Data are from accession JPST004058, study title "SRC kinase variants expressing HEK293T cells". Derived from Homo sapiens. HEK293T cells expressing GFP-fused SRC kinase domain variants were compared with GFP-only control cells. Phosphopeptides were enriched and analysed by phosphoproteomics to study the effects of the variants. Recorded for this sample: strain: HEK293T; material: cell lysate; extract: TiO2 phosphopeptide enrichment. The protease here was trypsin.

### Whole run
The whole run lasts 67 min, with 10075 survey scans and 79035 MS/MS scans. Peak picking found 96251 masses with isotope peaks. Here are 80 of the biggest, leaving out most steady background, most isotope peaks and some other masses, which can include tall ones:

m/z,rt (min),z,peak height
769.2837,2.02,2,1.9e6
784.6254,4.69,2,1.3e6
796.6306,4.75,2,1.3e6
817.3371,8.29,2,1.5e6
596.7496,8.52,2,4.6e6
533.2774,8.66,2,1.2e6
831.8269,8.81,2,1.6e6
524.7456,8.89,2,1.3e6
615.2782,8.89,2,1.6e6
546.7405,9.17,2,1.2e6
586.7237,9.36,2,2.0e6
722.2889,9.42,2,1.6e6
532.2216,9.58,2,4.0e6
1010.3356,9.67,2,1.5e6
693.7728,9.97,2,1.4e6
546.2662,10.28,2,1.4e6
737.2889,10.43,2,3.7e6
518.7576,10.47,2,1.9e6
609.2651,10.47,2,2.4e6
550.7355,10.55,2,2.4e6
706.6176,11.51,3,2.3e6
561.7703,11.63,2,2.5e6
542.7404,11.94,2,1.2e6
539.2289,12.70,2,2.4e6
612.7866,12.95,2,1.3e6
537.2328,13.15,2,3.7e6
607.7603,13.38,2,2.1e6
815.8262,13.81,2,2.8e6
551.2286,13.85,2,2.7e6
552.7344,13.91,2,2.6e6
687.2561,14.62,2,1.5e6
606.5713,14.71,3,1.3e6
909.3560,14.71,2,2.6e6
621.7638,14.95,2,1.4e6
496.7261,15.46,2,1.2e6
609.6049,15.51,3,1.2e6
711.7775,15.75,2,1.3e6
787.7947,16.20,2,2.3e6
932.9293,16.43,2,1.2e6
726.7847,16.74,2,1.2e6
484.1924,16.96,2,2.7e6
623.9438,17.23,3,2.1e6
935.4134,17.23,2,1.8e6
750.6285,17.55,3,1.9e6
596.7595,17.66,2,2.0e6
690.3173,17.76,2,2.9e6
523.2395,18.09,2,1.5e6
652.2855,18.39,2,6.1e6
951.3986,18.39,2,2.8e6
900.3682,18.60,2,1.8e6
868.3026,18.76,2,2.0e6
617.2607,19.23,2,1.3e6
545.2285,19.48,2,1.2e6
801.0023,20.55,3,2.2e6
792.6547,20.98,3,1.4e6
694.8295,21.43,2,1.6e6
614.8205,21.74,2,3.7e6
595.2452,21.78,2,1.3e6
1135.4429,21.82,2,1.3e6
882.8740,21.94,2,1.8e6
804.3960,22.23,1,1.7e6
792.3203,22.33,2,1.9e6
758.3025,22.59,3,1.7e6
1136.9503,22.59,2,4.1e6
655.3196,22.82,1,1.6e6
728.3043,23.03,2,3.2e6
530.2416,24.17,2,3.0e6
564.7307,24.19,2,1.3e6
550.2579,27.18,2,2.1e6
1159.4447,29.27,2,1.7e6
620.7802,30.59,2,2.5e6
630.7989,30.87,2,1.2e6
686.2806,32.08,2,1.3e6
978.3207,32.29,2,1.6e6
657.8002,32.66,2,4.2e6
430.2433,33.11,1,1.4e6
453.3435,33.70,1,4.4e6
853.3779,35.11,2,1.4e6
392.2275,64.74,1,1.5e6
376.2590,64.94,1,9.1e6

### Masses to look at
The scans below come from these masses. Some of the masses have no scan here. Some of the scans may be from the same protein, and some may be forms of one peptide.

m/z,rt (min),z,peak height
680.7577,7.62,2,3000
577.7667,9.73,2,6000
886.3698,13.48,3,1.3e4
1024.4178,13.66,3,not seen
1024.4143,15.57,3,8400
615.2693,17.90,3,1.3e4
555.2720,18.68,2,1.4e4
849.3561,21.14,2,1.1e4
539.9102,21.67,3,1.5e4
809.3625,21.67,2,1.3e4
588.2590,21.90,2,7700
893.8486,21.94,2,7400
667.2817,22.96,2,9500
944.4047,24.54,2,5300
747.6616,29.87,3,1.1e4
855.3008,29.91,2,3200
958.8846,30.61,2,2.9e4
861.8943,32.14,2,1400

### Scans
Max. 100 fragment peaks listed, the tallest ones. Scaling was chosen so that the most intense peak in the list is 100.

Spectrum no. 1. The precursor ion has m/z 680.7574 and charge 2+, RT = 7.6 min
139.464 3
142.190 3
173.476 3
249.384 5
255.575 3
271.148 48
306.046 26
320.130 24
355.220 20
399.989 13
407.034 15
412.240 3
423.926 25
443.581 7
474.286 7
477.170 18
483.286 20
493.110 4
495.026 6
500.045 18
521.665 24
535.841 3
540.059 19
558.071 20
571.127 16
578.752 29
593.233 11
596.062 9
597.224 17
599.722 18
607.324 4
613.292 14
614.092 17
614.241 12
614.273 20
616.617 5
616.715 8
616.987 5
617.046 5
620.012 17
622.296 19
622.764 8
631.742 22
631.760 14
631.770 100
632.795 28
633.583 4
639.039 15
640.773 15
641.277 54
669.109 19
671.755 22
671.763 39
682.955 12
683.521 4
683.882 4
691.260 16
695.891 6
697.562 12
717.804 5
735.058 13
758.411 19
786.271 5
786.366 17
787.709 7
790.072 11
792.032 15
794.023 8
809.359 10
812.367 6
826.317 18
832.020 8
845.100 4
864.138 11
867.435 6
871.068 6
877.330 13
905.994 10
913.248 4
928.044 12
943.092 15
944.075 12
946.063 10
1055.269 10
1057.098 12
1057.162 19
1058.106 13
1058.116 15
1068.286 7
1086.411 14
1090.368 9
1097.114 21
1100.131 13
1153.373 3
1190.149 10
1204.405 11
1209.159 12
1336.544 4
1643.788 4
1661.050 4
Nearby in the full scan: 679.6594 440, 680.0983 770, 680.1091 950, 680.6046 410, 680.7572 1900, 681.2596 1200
Peak assignments: 477.170 [y3 +SY(+79.97)K], 614.241 [y4 +H], 826.317 [y6 +PD], 1090.368 [y8 +PS(+79.97)], 1204.405 [y9 +N], 271.148 [b2 +RN], 786.366 [b7-H3PO4], 631.770 [p-H3PO4++], 671.755 [p-H2O++]
Match: RNPS(+79.97)PDHSY(+79.97)K, 0.95
Source protein: U2 small nuclear ribonucleoprotein auxiliary factor 35 kDa subunit-related protein 2 (ZRSR2, Q15696)

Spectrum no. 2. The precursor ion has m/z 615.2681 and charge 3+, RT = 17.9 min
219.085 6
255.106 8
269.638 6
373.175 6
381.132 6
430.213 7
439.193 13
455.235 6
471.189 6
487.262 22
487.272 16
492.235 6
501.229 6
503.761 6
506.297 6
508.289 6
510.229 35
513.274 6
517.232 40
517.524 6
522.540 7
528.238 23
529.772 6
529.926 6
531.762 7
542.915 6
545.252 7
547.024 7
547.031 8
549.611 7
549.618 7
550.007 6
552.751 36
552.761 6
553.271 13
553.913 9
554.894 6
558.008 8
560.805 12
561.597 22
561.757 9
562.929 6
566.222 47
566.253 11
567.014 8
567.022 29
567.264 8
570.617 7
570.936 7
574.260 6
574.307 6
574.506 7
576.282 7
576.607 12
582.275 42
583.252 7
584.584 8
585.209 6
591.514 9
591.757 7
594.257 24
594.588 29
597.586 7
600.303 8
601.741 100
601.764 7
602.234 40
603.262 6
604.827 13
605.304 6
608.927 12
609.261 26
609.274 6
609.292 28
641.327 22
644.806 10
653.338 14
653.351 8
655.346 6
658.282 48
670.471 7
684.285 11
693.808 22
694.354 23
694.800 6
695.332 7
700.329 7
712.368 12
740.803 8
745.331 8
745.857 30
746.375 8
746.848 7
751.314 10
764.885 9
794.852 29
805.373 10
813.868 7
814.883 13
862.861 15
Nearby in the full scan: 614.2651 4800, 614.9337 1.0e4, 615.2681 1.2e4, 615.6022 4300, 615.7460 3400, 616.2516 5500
Peak assignments: none made
Match: unknown

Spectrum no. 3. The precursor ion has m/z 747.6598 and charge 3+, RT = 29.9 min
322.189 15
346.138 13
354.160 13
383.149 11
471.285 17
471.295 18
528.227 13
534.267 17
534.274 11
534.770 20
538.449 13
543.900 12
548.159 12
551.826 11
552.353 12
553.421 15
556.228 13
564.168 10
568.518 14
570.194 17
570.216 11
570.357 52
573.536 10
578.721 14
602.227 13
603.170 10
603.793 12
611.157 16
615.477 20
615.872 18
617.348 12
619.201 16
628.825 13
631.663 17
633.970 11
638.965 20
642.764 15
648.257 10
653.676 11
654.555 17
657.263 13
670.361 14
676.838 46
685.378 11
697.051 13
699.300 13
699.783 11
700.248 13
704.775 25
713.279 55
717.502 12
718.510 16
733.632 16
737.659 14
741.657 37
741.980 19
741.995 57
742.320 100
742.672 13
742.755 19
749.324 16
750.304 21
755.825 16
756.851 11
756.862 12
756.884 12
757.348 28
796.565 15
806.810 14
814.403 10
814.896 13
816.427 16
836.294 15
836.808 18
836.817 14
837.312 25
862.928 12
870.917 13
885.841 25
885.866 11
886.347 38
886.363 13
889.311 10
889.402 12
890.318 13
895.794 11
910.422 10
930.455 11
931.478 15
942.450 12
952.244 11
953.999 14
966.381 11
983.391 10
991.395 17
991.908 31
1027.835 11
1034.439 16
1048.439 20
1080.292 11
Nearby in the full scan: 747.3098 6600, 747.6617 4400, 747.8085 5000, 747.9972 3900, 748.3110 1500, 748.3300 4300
Peak assignments: 471.295 [y4], 570.357 [y5 +V], 685.378 [y6 +D], 816.427 [y7 +M], 930.455 [y8 +N], 534.267 [y9++ +H], 676.838 [y12++ +PST], 756.851 [y13++ +C(+57.02)], 870.917 [y15++ +DI], 889.311 [b6], 713.279 [b11++], 885.841 [b14++ +MDV], 991.395 [b16++ +PN], 1048.439 [y17-NH3++], 578.721 [b9-H2O++], 704.775 [b11-NH3++], 741.657 [p-H2O+++], 741.980 [p-NH3+++], 383.149 [internal HNM], 534.770 [y9++ 13C], 741.995 [p-H2O+++ 13C], 886.347 [b14++ 13C]
Match: KY(+79.97)EDIC(+57.02)PSTHNMDVPNIK, 0.99
Source protein: Eukaryotic translation initiation factor 5A-1 (EIF5A, P63241) (or a close relative)

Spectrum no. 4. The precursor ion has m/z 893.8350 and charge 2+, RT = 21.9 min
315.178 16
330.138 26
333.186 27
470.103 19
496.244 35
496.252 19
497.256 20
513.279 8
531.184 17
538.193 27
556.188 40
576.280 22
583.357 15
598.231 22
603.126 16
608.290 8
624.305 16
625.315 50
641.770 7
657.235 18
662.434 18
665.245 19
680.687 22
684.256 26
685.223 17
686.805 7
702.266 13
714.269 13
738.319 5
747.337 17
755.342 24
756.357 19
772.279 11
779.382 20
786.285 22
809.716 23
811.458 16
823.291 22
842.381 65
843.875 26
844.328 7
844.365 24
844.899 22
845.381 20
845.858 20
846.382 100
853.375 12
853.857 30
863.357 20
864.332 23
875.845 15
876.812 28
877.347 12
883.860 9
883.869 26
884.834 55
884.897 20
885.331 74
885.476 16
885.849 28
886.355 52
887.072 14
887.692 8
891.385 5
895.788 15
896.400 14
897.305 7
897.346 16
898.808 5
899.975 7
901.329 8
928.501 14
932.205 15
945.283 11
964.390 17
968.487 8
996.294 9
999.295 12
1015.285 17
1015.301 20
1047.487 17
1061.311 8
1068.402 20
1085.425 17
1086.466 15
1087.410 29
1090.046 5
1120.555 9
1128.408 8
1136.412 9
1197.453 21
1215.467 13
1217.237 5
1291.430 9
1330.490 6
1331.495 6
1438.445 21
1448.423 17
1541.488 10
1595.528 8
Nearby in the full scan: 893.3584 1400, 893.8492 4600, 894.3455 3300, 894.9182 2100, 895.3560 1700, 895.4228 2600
Peak assignments: 333.186 [y3 +SAR], 496.252 [y4 +Y], 624.305 [y5 +Q], 755.342 [y6 +M], 842.381 [y7 +S], 1085.425 [y8 +Y(+79.97)], 665.245 [y10++ +DE], 772.279 [y12++ +VD], 702.266 [b6], 945.283 [b7 +Y(+79.97)], 1291.430 [b10 +SMQ], 1541.488 [b12 +YS], 315.178 [y3-H2O], 738.319 [y6-NH3], 1068.402 [y8-NH3], 556.188 [b5-NH3], 684.256 [b6-H2O], 685.223 [b6-NH3], 1015.285 [b8-NH3], 1595.528 [b13-NH3], 884.834 [p-H2O++], 885.331 [p-NH3++]
Match: QDVDDEY(+79.97)SMQYSAR, 0.99
Source protein: SWI/SNF-related matrix-associated actin-dependent regulator of chromatin subfamily A member 2 (SMARCA2, P51531)

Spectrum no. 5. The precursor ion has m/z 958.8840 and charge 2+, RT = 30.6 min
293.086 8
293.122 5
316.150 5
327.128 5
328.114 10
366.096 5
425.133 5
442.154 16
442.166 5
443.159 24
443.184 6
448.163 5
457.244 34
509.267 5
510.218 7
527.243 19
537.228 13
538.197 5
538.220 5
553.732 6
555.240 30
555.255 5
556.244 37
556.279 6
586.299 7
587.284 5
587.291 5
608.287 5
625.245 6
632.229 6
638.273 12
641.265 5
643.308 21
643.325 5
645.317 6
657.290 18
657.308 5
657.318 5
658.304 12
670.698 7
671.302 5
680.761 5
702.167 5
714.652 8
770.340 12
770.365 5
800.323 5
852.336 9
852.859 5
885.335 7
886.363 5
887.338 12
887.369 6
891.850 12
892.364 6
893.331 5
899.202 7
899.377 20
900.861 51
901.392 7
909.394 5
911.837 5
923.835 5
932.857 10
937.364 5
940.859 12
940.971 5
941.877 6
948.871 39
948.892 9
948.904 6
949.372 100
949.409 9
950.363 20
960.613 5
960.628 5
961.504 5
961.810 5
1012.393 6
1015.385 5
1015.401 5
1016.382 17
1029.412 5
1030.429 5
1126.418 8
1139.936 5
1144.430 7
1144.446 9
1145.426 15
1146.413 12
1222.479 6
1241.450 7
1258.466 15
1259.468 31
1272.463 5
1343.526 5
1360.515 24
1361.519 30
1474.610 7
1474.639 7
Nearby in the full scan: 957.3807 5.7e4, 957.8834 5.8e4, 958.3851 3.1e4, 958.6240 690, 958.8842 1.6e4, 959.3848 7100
Peak assignments: none made
Match: not identified

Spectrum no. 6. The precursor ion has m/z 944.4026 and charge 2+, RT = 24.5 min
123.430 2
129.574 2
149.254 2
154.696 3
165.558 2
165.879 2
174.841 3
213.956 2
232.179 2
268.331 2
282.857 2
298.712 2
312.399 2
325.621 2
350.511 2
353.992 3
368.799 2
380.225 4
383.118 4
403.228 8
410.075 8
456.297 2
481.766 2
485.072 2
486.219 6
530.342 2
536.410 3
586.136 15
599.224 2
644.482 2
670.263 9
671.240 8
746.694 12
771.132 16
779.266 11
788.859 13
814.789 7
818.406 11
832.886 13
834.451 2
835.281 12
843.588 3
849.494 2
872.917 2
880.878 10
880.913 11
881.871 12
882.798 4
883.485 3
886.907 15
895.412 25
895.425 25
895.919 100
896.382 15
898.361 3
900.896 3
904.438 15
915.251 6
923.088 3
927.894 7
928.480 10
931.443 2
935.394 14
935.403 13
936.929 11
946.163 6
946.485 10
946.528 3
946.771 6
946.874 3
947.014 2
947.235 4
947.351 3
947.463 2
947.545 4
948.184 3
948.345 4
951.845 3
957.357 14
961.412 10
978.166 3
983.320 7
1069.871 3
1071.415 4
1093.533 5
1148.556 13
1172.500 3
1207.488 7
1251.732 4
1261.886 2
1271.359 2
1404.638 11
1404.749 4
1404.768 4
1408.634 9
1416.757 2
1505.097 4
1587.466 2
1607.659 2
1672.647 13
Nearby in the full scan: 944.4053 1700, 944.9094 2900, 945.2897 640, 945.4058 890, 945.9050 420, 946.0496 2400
Peak assignments: 403.228 [y3 +IDR], 931.443 [y8], 1404.638 [y13], 957.357 [b9], 1071.415 [b10 +N], 895.412 [p-H3PO4++], 935.394 [p-H2O++]
Match: KS(+79.97)STGEASENGLEDIDR, 0.30 or KSS(+79.97)TGEASENGLEDIDR, 0.20 or KSSTGEAS(+79.97)ENGLEDIDR, 0.20 or KSST(+79.97)GEASENGLEDIDR, 0.20
Source protein: Ribosome quality control complex subunit TCF25 (TCF25, Q9BQ70)

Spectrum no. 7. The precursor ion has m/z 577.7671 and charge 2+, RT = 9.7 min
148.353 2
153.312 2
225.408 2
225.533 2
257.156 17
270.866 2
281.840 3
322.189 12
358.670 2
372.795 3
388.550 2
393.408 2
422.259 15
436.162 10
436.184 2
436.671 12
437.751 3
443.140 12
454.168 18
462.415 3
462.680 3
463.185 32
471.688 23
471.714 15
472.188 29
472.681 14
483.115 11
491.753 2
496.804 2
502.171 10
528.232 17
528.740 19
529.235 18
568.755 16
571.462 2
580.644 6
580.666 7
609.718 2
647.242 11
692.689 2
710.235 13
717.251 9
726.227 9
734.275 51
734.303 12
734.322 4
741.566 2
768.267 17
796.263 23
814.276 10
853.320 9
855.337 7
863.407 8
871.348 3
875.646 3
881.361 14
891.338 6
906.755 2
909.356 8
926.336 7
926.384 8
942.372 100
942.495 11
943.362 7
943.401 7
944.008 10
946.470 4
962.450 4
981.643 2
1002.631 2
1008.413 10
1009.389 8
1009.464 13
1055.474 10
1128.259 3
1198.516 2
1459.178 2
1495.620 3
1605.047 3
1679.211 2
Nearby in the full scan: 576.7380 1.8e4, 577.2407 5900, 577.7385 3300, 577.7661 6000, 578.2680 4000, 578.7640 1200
Peak assignments: 647.242 [y4], 734.275 [y5 +S], 871.348 [y6 +H], 942.372 [y7 +A], 471.688 [y7++], 528.232 [y8++ +I], 1008.413 [b8], 717.251 [y5-NH3], 853.320 [y6-H2O], 462.680 [y7-H2O++], 568.755 [p-H2O++], 322.189 [internal IAH]
Match: VIAHSEY(+79.97)QK, 0.99
Source protein: 5-formyltetrahydrofolate cyclo-ligase (MTHFS, P49914)

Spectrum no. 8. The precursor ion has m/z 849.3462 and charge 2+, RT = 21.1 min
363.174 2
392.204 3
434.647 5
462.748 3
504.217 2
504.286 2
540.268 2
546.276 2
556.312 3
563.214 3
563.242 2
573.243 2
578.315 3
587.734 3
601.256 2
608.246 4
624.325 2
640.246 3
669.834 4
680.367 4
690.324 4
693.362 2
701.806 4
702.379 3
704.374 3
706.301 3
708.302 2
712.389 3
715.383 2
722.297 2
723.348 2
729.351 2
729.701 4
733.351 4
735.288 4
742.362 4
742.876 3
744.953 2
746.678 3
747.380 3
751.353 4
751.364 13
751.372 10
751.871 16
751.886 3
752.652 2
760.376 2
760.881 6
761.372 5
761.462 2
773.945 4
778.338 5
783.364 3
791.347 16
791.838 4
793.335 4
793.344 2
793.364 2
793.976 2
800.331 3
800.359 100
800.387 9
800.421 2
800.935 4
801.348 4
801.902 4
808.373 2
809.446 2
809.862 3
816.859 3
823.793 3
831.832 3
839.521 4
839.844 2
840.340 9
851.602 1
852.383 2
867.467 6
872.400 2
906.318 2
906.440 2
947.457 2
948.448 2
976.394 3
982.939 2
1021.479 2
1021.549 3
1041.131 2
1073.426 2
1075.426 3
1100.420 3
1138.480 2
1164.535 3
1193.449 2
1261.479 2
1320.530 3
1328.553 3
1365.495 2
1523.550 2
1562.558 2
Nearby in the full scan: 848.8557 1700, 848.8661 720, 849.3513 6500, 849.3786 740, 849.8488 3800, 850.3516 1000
Peak assignments: none made
Match: no reliable match

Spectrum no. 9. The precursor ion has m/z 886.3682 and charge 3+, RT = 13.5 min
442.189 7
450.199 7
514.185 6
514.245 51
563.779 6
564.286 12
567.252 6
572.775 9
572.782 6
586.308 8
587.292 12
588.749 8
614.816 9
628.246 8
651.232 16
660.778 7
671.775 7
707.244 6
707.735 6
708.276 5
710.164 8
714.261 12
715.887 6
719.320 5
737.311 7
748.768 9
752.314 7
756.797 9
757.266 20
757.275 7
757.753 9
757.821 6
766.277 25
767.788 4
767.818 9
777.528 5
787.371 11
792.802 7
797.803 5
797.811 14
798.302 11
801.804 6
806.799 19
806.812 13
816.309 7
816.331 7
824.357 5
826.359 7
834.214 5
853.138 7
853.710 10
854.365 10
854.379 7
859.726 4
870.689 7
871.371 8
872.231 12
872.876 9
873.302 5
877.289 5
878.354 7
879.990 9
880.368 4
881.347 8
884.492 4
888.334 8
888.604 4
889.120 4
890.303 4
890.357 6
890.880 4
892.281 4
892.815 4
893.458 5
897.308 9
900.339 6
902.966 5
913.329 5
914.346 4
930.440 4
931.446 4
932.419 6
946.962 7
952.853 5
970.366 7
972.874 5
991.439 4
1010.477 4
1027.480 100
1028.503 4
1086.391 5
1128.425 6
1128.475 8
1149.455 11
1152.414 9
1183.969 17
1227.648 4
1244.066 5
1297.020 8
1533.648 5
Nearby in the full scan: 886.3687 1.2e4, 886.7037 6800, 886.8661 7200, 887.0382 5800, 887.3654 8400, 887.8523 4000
Peak assignments: 930.440 [y9], 1027.480 [y10 +P], 514.245 [y10++], 563.779 [y11++ +V], 872.876 [y17++], 1128.475 [y21++], 798.302 [b7], 913.329 [b8 +D], 970.366 [b9 +G], 651.232 [b12++ +DDT], 766.277 [b14++ +ET], 1183.969 [b22++], 826.359 [y8-NH3], 707.244 [b13-NH3++], 757.266 [b14-H2O++], 757.753 [b14-NH3++], 806.799 [b15-H2O++], 853.710 [p-H3PO4+++], 880.368 [p-H2O+++], 931.446 [y9 13C]
Match: GNTES(+79.97)KTDGDDTETVPSEQSHASGK, 0.75 or GNTESKT(+79.97)DGDDTETVPSEQSHASGK, 0.05 or GNT(+79.97)ESKTDGDDTETVPSEQSHASGK, 0.05
Source protein: Ribosome quality control complex subunit TCF25 (TCF25, Q9BQ70)

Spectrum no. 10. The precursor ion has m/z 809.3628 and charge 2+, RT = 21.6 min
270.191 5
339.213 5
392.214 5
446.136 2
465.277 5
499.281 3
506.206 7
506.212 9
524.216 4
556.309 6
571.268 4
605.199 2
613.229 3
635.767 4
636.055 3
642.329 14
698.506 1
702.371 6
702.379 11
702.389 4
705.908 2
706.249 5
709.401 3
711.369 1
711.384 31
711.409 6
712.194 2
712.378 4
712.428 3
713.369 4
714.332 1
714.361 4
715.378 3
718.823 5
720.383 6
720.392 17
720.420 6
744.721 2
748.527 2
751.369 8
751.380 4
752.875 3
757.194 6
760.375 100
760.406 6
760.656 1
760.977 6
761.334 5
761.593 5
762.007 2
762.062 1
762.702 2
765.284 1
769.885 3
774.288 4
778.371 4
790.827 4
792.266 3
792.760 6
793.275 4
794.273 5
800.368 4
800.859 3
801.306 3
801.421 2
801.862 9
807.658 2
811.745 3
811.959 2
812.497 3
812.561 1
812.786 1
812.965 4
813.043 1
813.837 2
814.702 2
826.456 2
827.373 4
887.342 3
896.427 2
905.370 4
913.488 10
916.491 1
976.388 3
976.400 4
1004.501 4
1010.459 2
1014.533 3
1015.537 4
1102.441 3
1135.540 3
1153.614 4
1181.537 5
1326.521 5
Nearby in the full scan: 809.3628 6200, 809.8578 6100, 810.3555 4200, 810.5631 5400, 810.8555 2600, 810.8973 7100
Peak assignments: 642.329 [y6], 713.369 [y7 +A], 826.456 [y8 +L], 913.488 [y9 +S], 1014.533 [y10 +T], 1181.537 [y11 +S(+79.97)], 270.191 [b2 +RL], 792.266 [b6], 905.370 [b7 +L], 976.388 [b8 +A], 339.213 [b3-H3PO4], 506.212 [b4-H3PO4], 887.342 [b7-H2O], 1102.441 [b10-H2O], 1326.521 [b12-H2O], 760.375 [p-H3PO4++], 800.368 [p-H2O++], 800.859 [p-NH3++]
Match: RLS(+79.97)S(+79.97)TSLASGHSVR, 0.98
Source protein: Serine/threonine-protein kinase D2 (PRKD2, Q9BZL6)

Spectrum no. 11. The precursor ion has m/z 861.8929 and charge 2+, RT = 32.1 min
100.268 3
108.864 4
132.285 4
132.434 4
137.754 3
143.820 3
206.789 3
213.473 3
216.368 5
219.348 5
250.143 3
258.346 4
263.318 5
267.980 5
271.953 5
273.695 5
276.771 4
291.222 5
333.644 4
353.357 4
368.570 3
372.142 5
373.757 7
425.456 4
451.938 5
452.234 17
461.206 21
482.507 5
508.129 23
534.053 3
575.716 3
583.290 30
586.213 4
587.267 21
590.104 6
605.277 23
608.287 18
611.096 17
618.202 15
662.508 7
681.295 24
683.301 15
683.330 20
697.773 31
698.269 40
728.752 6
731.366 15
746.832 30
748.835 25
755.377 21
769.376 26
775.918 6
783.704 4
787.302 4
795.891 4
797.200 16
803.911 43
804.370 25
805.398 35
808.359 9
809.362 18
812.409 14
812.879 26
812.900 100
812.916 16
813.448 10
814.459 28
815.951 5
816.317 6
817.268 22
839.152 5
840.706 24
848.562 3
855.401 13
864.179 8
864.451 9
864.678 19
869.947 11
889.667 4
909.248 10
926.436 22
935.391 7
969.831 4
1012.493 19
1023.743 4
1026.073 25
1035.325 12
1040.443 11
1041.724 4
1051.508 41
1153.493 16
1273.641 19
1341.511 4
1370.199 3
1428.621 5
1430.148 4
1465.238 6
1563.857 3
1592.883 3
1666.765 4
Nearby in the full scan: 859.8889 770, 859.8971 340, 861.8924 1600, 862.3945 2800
Peak assignments: 683.330 [y7], 1051.508 [y10 +PDR], 804.370 [y14++], 1040.443 [b8], 755.377 [y14-H3PO4++], 812.900 [p-H3PO4++]
Match: DIYLS(+79.97)PDRTGSSFGK, 0.55 or DIY(+79.97)LSPDRTGSSFGK, 0.05 or another sequence or form, 0.40
Source protein: U2 small nuclear ribonucleoprotein auxiliary factor 35 kDa subunit-related protein 2 (ZRSR2, Q15696), if the peptide is right

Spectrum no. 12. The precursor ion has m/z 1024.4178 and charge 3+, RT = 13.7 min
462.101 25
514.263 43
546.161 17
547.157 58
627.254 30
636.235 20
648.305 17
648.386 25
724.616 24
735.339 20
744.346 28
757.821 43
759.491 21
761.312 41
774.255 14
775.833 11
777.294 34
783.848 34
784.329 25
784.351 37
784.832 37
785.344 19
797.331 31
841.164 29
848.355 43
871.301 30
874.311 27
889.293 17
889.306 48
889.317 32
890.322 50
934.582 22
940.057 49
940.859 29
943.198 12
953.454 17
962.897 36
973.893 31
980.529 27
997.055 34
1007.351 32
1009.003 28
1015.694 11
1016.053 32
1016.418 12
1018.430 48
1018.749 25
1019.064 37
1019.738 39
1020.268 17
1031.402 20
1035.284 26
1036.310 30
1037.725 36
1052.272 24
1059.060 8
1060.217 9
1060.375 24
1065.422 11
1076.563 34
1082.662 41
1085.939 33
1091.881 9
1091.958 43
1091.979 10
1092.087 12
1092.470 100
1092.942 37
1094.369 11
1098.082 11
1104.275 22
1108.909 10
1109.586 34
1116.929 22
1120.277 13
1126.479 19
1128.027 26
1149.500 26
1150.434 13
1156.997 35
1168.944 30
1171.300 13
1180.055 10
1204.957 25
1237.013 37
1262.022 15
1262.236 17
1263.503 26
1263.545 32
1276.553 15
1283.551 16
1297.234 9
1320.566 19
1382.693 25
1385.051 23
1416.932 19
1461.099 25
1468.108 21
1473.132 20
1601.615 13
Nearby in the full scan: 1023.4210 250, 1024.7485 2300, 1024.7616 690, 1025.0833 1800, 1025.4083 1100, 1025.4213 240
Peak assignments: 648.305 [y7], 735.339 [y8 +S], 627.254 [y12++], 1091.958 [y20++], 1263.545 [y23++ +SQQ], 1385.051 [y24++ +Y(+79.97)], 546.161 [b4], 889.306 [b7 +SQQ], 871.301 [b7-H2O], 1018.749 [p-NH3+++]
Match: QSSY(+79.97)SQQPYNNQGQQQNM(+15.99)ESSGSQGGR, 0.60 or another sequence or form, 0.40
Source protein: TATA-binding protein-associated factor 2N (TAF15, Q92804), if the peptide is right

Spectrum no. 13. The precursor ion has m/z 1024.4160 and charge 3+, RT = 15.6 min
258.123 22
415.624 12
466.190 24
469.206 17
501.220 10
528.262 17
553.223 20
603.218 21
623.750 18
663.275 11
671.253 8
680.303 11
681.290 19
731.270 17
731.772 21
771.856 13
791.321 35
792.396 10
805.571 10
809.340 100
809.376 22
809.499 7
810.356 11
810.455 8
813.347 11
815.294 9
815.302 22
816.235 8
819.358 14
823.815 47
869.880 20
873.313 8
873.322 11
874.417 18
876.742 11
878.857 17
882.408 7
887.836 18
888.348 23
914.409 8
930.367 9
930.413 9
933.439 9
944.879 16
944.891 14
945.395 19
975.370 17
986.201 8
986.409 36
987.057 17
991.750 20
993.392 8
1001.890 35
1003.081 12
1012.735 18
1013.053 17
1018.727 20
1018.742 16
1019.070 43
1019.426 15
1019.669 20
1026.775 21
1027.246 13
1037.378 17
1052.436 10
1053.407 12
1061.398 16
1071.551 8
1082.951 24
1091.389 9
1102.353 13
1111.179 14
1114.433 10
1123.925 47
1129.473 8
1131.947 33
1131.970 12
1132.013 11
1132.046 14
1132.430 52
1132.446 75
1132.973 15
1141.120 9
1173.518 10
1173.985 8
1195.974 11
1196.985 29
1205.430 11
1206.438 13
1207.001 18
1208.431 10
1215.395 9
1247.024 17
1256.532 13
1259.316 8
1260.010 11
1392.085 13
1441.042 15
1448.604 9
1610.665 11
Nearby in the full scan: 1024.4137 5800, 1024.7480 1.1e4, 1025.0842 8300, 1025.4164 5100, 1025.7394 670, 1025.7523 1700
Peak assignments: 815.302 [y8], 1091.389 [y10 +M(+15.99)E], 1205.430 [y11 +N], 603.218 [y11++], 731.270 [y13++ +QQ], 823.815 [y15++ +GQ], 887.836 [y16++ +Q], 944.879 [y17++ +N], 1001.890 [y18++ +N], 1131.947 [y20++ +PY], 1195.974 [y21++ +Q], 1260.010 [y22++ +Q], 466.190 [b4], 553.223 [b5 +S], 681.290 [b6 +Q], 809.340 [b7 +Q], 1610.665 [b14], 993.392 [y10-H3PO4], 1082.951 [y20-H3PO4++], 663.275 [b6-H2O], 791.321 [b7-H2O], 1052.436 [b9-NH3], 991.750 [p-H3PO4+++], 1003.081 [p-CH4SO+++], 1018.742 [p-NH3+++], 731.772 [y13++ 13C], 1019.070 [p-NH3+++ 13C], 1206.438 [y11 13C]
Match: QSSYSQQPYNNQGQQQNM(+15.99)ESSGS(+79.97)QGGR, 0.35 or QSSYSQQPYNNQGQQQNM(+15.99)ES(+79.97)SGSQGGR, 0.30 or QSSYSQQPYNNQGQQQNM(+15.99)ESS(+79.97)GSQGGR, 0.20
Source protein: TATA-binding protein-associated factor 2N (TAF15, Q92804)

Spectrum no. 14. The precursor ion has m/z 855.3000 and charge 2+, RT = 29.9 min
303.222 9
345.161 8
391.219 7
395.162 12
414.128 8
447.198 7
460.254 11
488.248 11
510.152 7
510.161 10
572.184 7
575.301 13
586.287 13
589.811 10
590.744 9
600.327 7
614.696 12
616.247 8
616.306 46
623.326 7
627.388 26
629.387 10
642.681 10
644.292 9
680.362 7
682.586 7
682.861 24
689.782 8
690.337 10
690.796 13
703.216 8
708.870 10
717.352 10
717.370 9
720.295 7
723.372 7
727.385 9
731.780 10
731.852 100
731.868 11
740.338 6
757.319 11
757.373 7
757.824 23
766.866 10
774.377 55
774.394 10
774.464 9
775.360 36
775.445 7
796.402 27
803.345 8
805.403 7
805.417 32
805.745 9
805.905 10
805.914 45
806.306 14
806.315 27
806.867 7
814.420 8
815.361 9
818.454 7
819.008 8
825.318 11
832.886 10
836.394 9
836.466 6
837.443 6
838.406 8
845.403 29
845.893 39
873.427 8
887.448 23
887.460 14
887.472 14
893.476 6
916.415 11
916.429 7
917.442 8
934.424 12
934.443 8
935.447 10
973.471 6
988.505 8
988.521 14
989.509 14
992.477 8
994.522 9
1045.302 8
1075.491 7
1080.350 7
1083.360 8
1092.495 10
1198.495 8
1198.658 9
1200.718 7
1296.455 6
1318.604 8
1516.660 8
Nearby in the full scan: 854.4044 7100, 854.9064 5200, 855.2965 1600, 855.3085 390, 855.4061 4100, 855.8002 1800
Peak assignments: 414.128 [y3 +LS(+79.97)D], 1296.455 [b10], 1198.495 [b10-H3PO4], 806.306 [p-H3PO4++]
Match: KSTYFS(+79.97)DEEELS(+79.97)D, 0.40 or KS(+79.97)TYFSDEEELS(+79.97)D, 0.10 or KST(+79.97)YFSDEEELS(+79.97)D, 0.05 or another sequence or form, 0.45
Source protein: Zinc finger CCHC-type and RNA-binding motif-containing protein 1 (ZCRB1, Q8TBF4), if the peptide is right

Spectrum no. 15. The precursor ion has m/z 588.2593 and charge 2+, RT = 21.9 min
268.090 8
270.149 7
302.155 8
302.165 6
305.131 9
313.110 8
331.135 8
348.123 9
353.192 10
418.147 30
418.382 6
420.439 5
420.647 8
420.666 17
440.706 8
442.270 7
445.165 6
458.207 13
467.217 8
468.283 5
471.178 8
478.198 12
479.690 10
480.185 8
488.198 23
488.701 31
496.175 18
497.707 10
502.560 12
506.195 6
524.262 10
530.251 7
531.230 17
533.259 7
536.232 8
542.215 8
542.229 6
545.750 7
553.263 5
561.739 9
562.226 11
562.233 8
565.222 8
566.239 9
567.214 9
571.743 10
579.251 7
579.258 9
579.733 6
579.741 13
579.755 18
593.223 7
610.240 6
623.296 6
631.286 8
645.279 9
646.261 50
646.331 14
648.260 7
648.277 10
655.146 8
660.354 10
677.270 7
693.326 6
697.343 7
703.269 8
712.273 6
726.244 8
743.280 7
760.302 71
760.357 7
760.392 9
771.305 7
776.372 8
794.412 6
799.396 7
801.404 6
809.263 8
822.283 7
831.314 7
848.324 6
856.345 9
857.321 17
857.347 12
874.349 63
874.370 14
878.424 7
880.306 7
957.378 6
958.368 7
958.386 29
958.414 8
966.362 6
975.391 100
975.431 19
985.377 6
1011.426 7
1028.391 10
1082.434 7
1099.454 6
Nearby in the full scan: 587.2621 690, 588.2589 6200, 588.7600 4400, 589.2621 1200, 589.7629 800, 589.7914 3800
Peak assignments: 418.147 [y2 +Y(+79.97)R], 531.230 [y3 +L], 646.261 [y4 +D], 760.302 [y5 +N], 874.349 [y6 +N], 975.391 [y7 +T], 488.198 [y7++], 302.165 [b3 +SLT], 530.251 [b5 +NN], 645.279 [b6 +D], 743.280 [y5-NH3], 856.345 [y6-H2O], 857.321 [y6-NH3], 957.378 [y7-H2O], 958.368 [y7-NH3], 479.690 [y7-NH3++], 536.232 [y8-NH3++], 579.251 [p-H2O++], 579.741 [p-NH3++], 445.165 [internal TNND]
Match: SLTNNDLY(+79.97)R, 0.99
Source protein: Zinc finger CCHC-type and RNA-binding motif-containing protein 1 (ZCRB1, Q8TBF4)

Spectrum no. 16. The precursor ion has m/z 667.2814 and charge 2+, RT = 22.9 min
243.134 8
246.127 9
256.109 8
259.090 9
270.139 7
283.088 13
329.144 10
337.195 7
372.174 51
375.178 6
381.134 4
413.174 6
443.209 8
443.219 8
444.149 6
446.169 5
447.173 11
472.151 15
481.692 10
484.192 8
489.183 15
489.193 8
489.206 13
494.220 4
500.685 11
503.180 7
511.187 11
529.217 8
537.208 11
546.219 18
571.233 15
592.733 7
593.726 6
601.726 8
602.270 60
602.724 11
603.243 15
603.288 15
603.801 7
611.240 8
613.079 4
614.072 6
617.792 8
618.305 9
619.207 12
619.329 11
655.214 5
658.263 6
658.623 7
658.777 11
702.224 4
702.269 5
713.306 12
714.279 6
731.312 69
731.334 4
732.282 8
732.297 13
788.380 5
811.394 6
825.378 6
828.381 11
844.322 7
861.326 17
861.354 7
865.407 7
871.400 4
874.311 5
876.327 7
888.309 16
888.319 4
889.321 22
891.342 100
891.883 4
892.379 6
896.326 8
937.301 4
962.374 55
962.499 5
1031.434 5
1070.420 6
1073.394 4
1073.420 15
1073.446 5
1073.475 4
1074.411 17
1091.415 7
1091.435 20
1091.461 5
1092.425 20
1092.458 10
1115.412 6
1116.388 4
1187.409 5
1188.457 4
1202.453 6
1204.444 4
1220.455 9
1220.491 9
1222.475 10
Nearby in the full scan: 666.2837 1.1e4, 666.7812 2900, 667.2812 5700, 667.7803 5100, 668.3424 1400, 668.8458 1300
Peak assignments: 489.183 [y3 +Y(+79.97)AR], 602.270 [y4 +I], 731.312 [y5 +E], 891.342 [y6 +C(+57.02)], 446.169 [y6++], 962.374 [y7 +A], 481.692 [y7++], 1091.415 [y8 +E], 546.219 [y8++], 1220.455 [y9 +E], 243.134 [b2 +IE], 372.174 [b3 +E], 443.209 [b4 +A], 603.243 [b5 +C(+57.02)], 732.282 [b6 +E], 472.151 [y3-NH3], 713.306 [y5-H2O], 874.311 [y6-NH3], 1073.420 [y8-H2O], 1074.411 [y8-NH3], 537.208 [y8-H2O++], 1202.453 [y9-H2O], 601.726 [y9-H2O++], 714.279 [b6-H2O], 658.263 [p-H2O++], 259.090 [internal EE]
Match: IEEAC(+57.02)EIY(+79.97)AR, 0.99
Source protein: Alpha-soluble NSF attachment protein (NAPA, P54920)

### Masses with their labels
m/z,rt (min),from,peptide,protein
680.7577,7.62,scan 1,RNPS(+79.97)PDHSY(+79.97)K,ZRSR2
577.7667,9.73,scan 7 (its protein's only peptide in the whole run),VIAHSEY(+79.97)QK,MTHFS (rests on one peptide)
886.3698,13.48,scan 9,GNTES(+79.97)KTDGDDTETVPSEQSHASGK (site uncertain),TCF25
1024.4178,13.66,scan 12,QSSY(+79.97)SQQPYNNQGQQQNM(+15.99)ESSGSQGGR (uncertain),"TAF15, if the peptide is right"
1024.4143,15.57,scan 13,QSSYSQQPYNNQGQQQNM(+15.99)ESSGS(+79.97)QGGR (site uncertain),TAF15
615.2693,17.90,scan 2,unknown,-
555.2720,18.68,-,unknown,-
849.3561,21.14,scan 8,unknown,-
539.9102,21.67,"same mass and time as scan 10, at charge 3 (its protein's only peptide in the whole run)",RLS(+79.97)S(+79.97)TSLASGHSVR,PRKD2 (rests on one peptide)
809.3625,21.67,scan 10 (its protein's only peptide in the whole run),RLS(+79.97)S(+79.97)TSLASGHSVR,PRKD2 (rests on one peptide)
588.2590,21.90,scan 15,SLTNNDLY(+79.97)R,ZCRB1
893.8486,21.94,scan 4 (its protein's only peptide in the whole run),QDVDDEY(+79.97)SMQYSAR,SMARCA2 (rests on one peptide)
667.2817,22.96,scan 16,IEEAC(+57.02)EIY(+79.97)AR,NAPA
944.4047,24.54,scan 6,KS(+79.97)STGEASENGLEDIDR (site uncertain),TCF25
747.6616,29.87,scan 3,KY(+79.97)EDIC(+57.02)PSTHNMDVPNIK,EIF5A (or a close relative)
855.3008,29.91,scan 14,KSTYFS(+79.97)DEEELS(+79.97)D (only a guess),"ZCRB1, if the peptide is right"
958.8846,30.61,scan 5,unknown,-
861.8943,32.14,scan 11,DIYLS(+79.97)PDRTGSSFGK (uncertain),"ZRSR2, if the peptide is right"

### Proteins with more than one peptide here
- Scans 6 and 9: 2 peptides of Ribosome quality control complex subunit TCF25 (TCF25, Q9BQ70). These scans cover residues 100-124 and 136-152 of its 676 residues.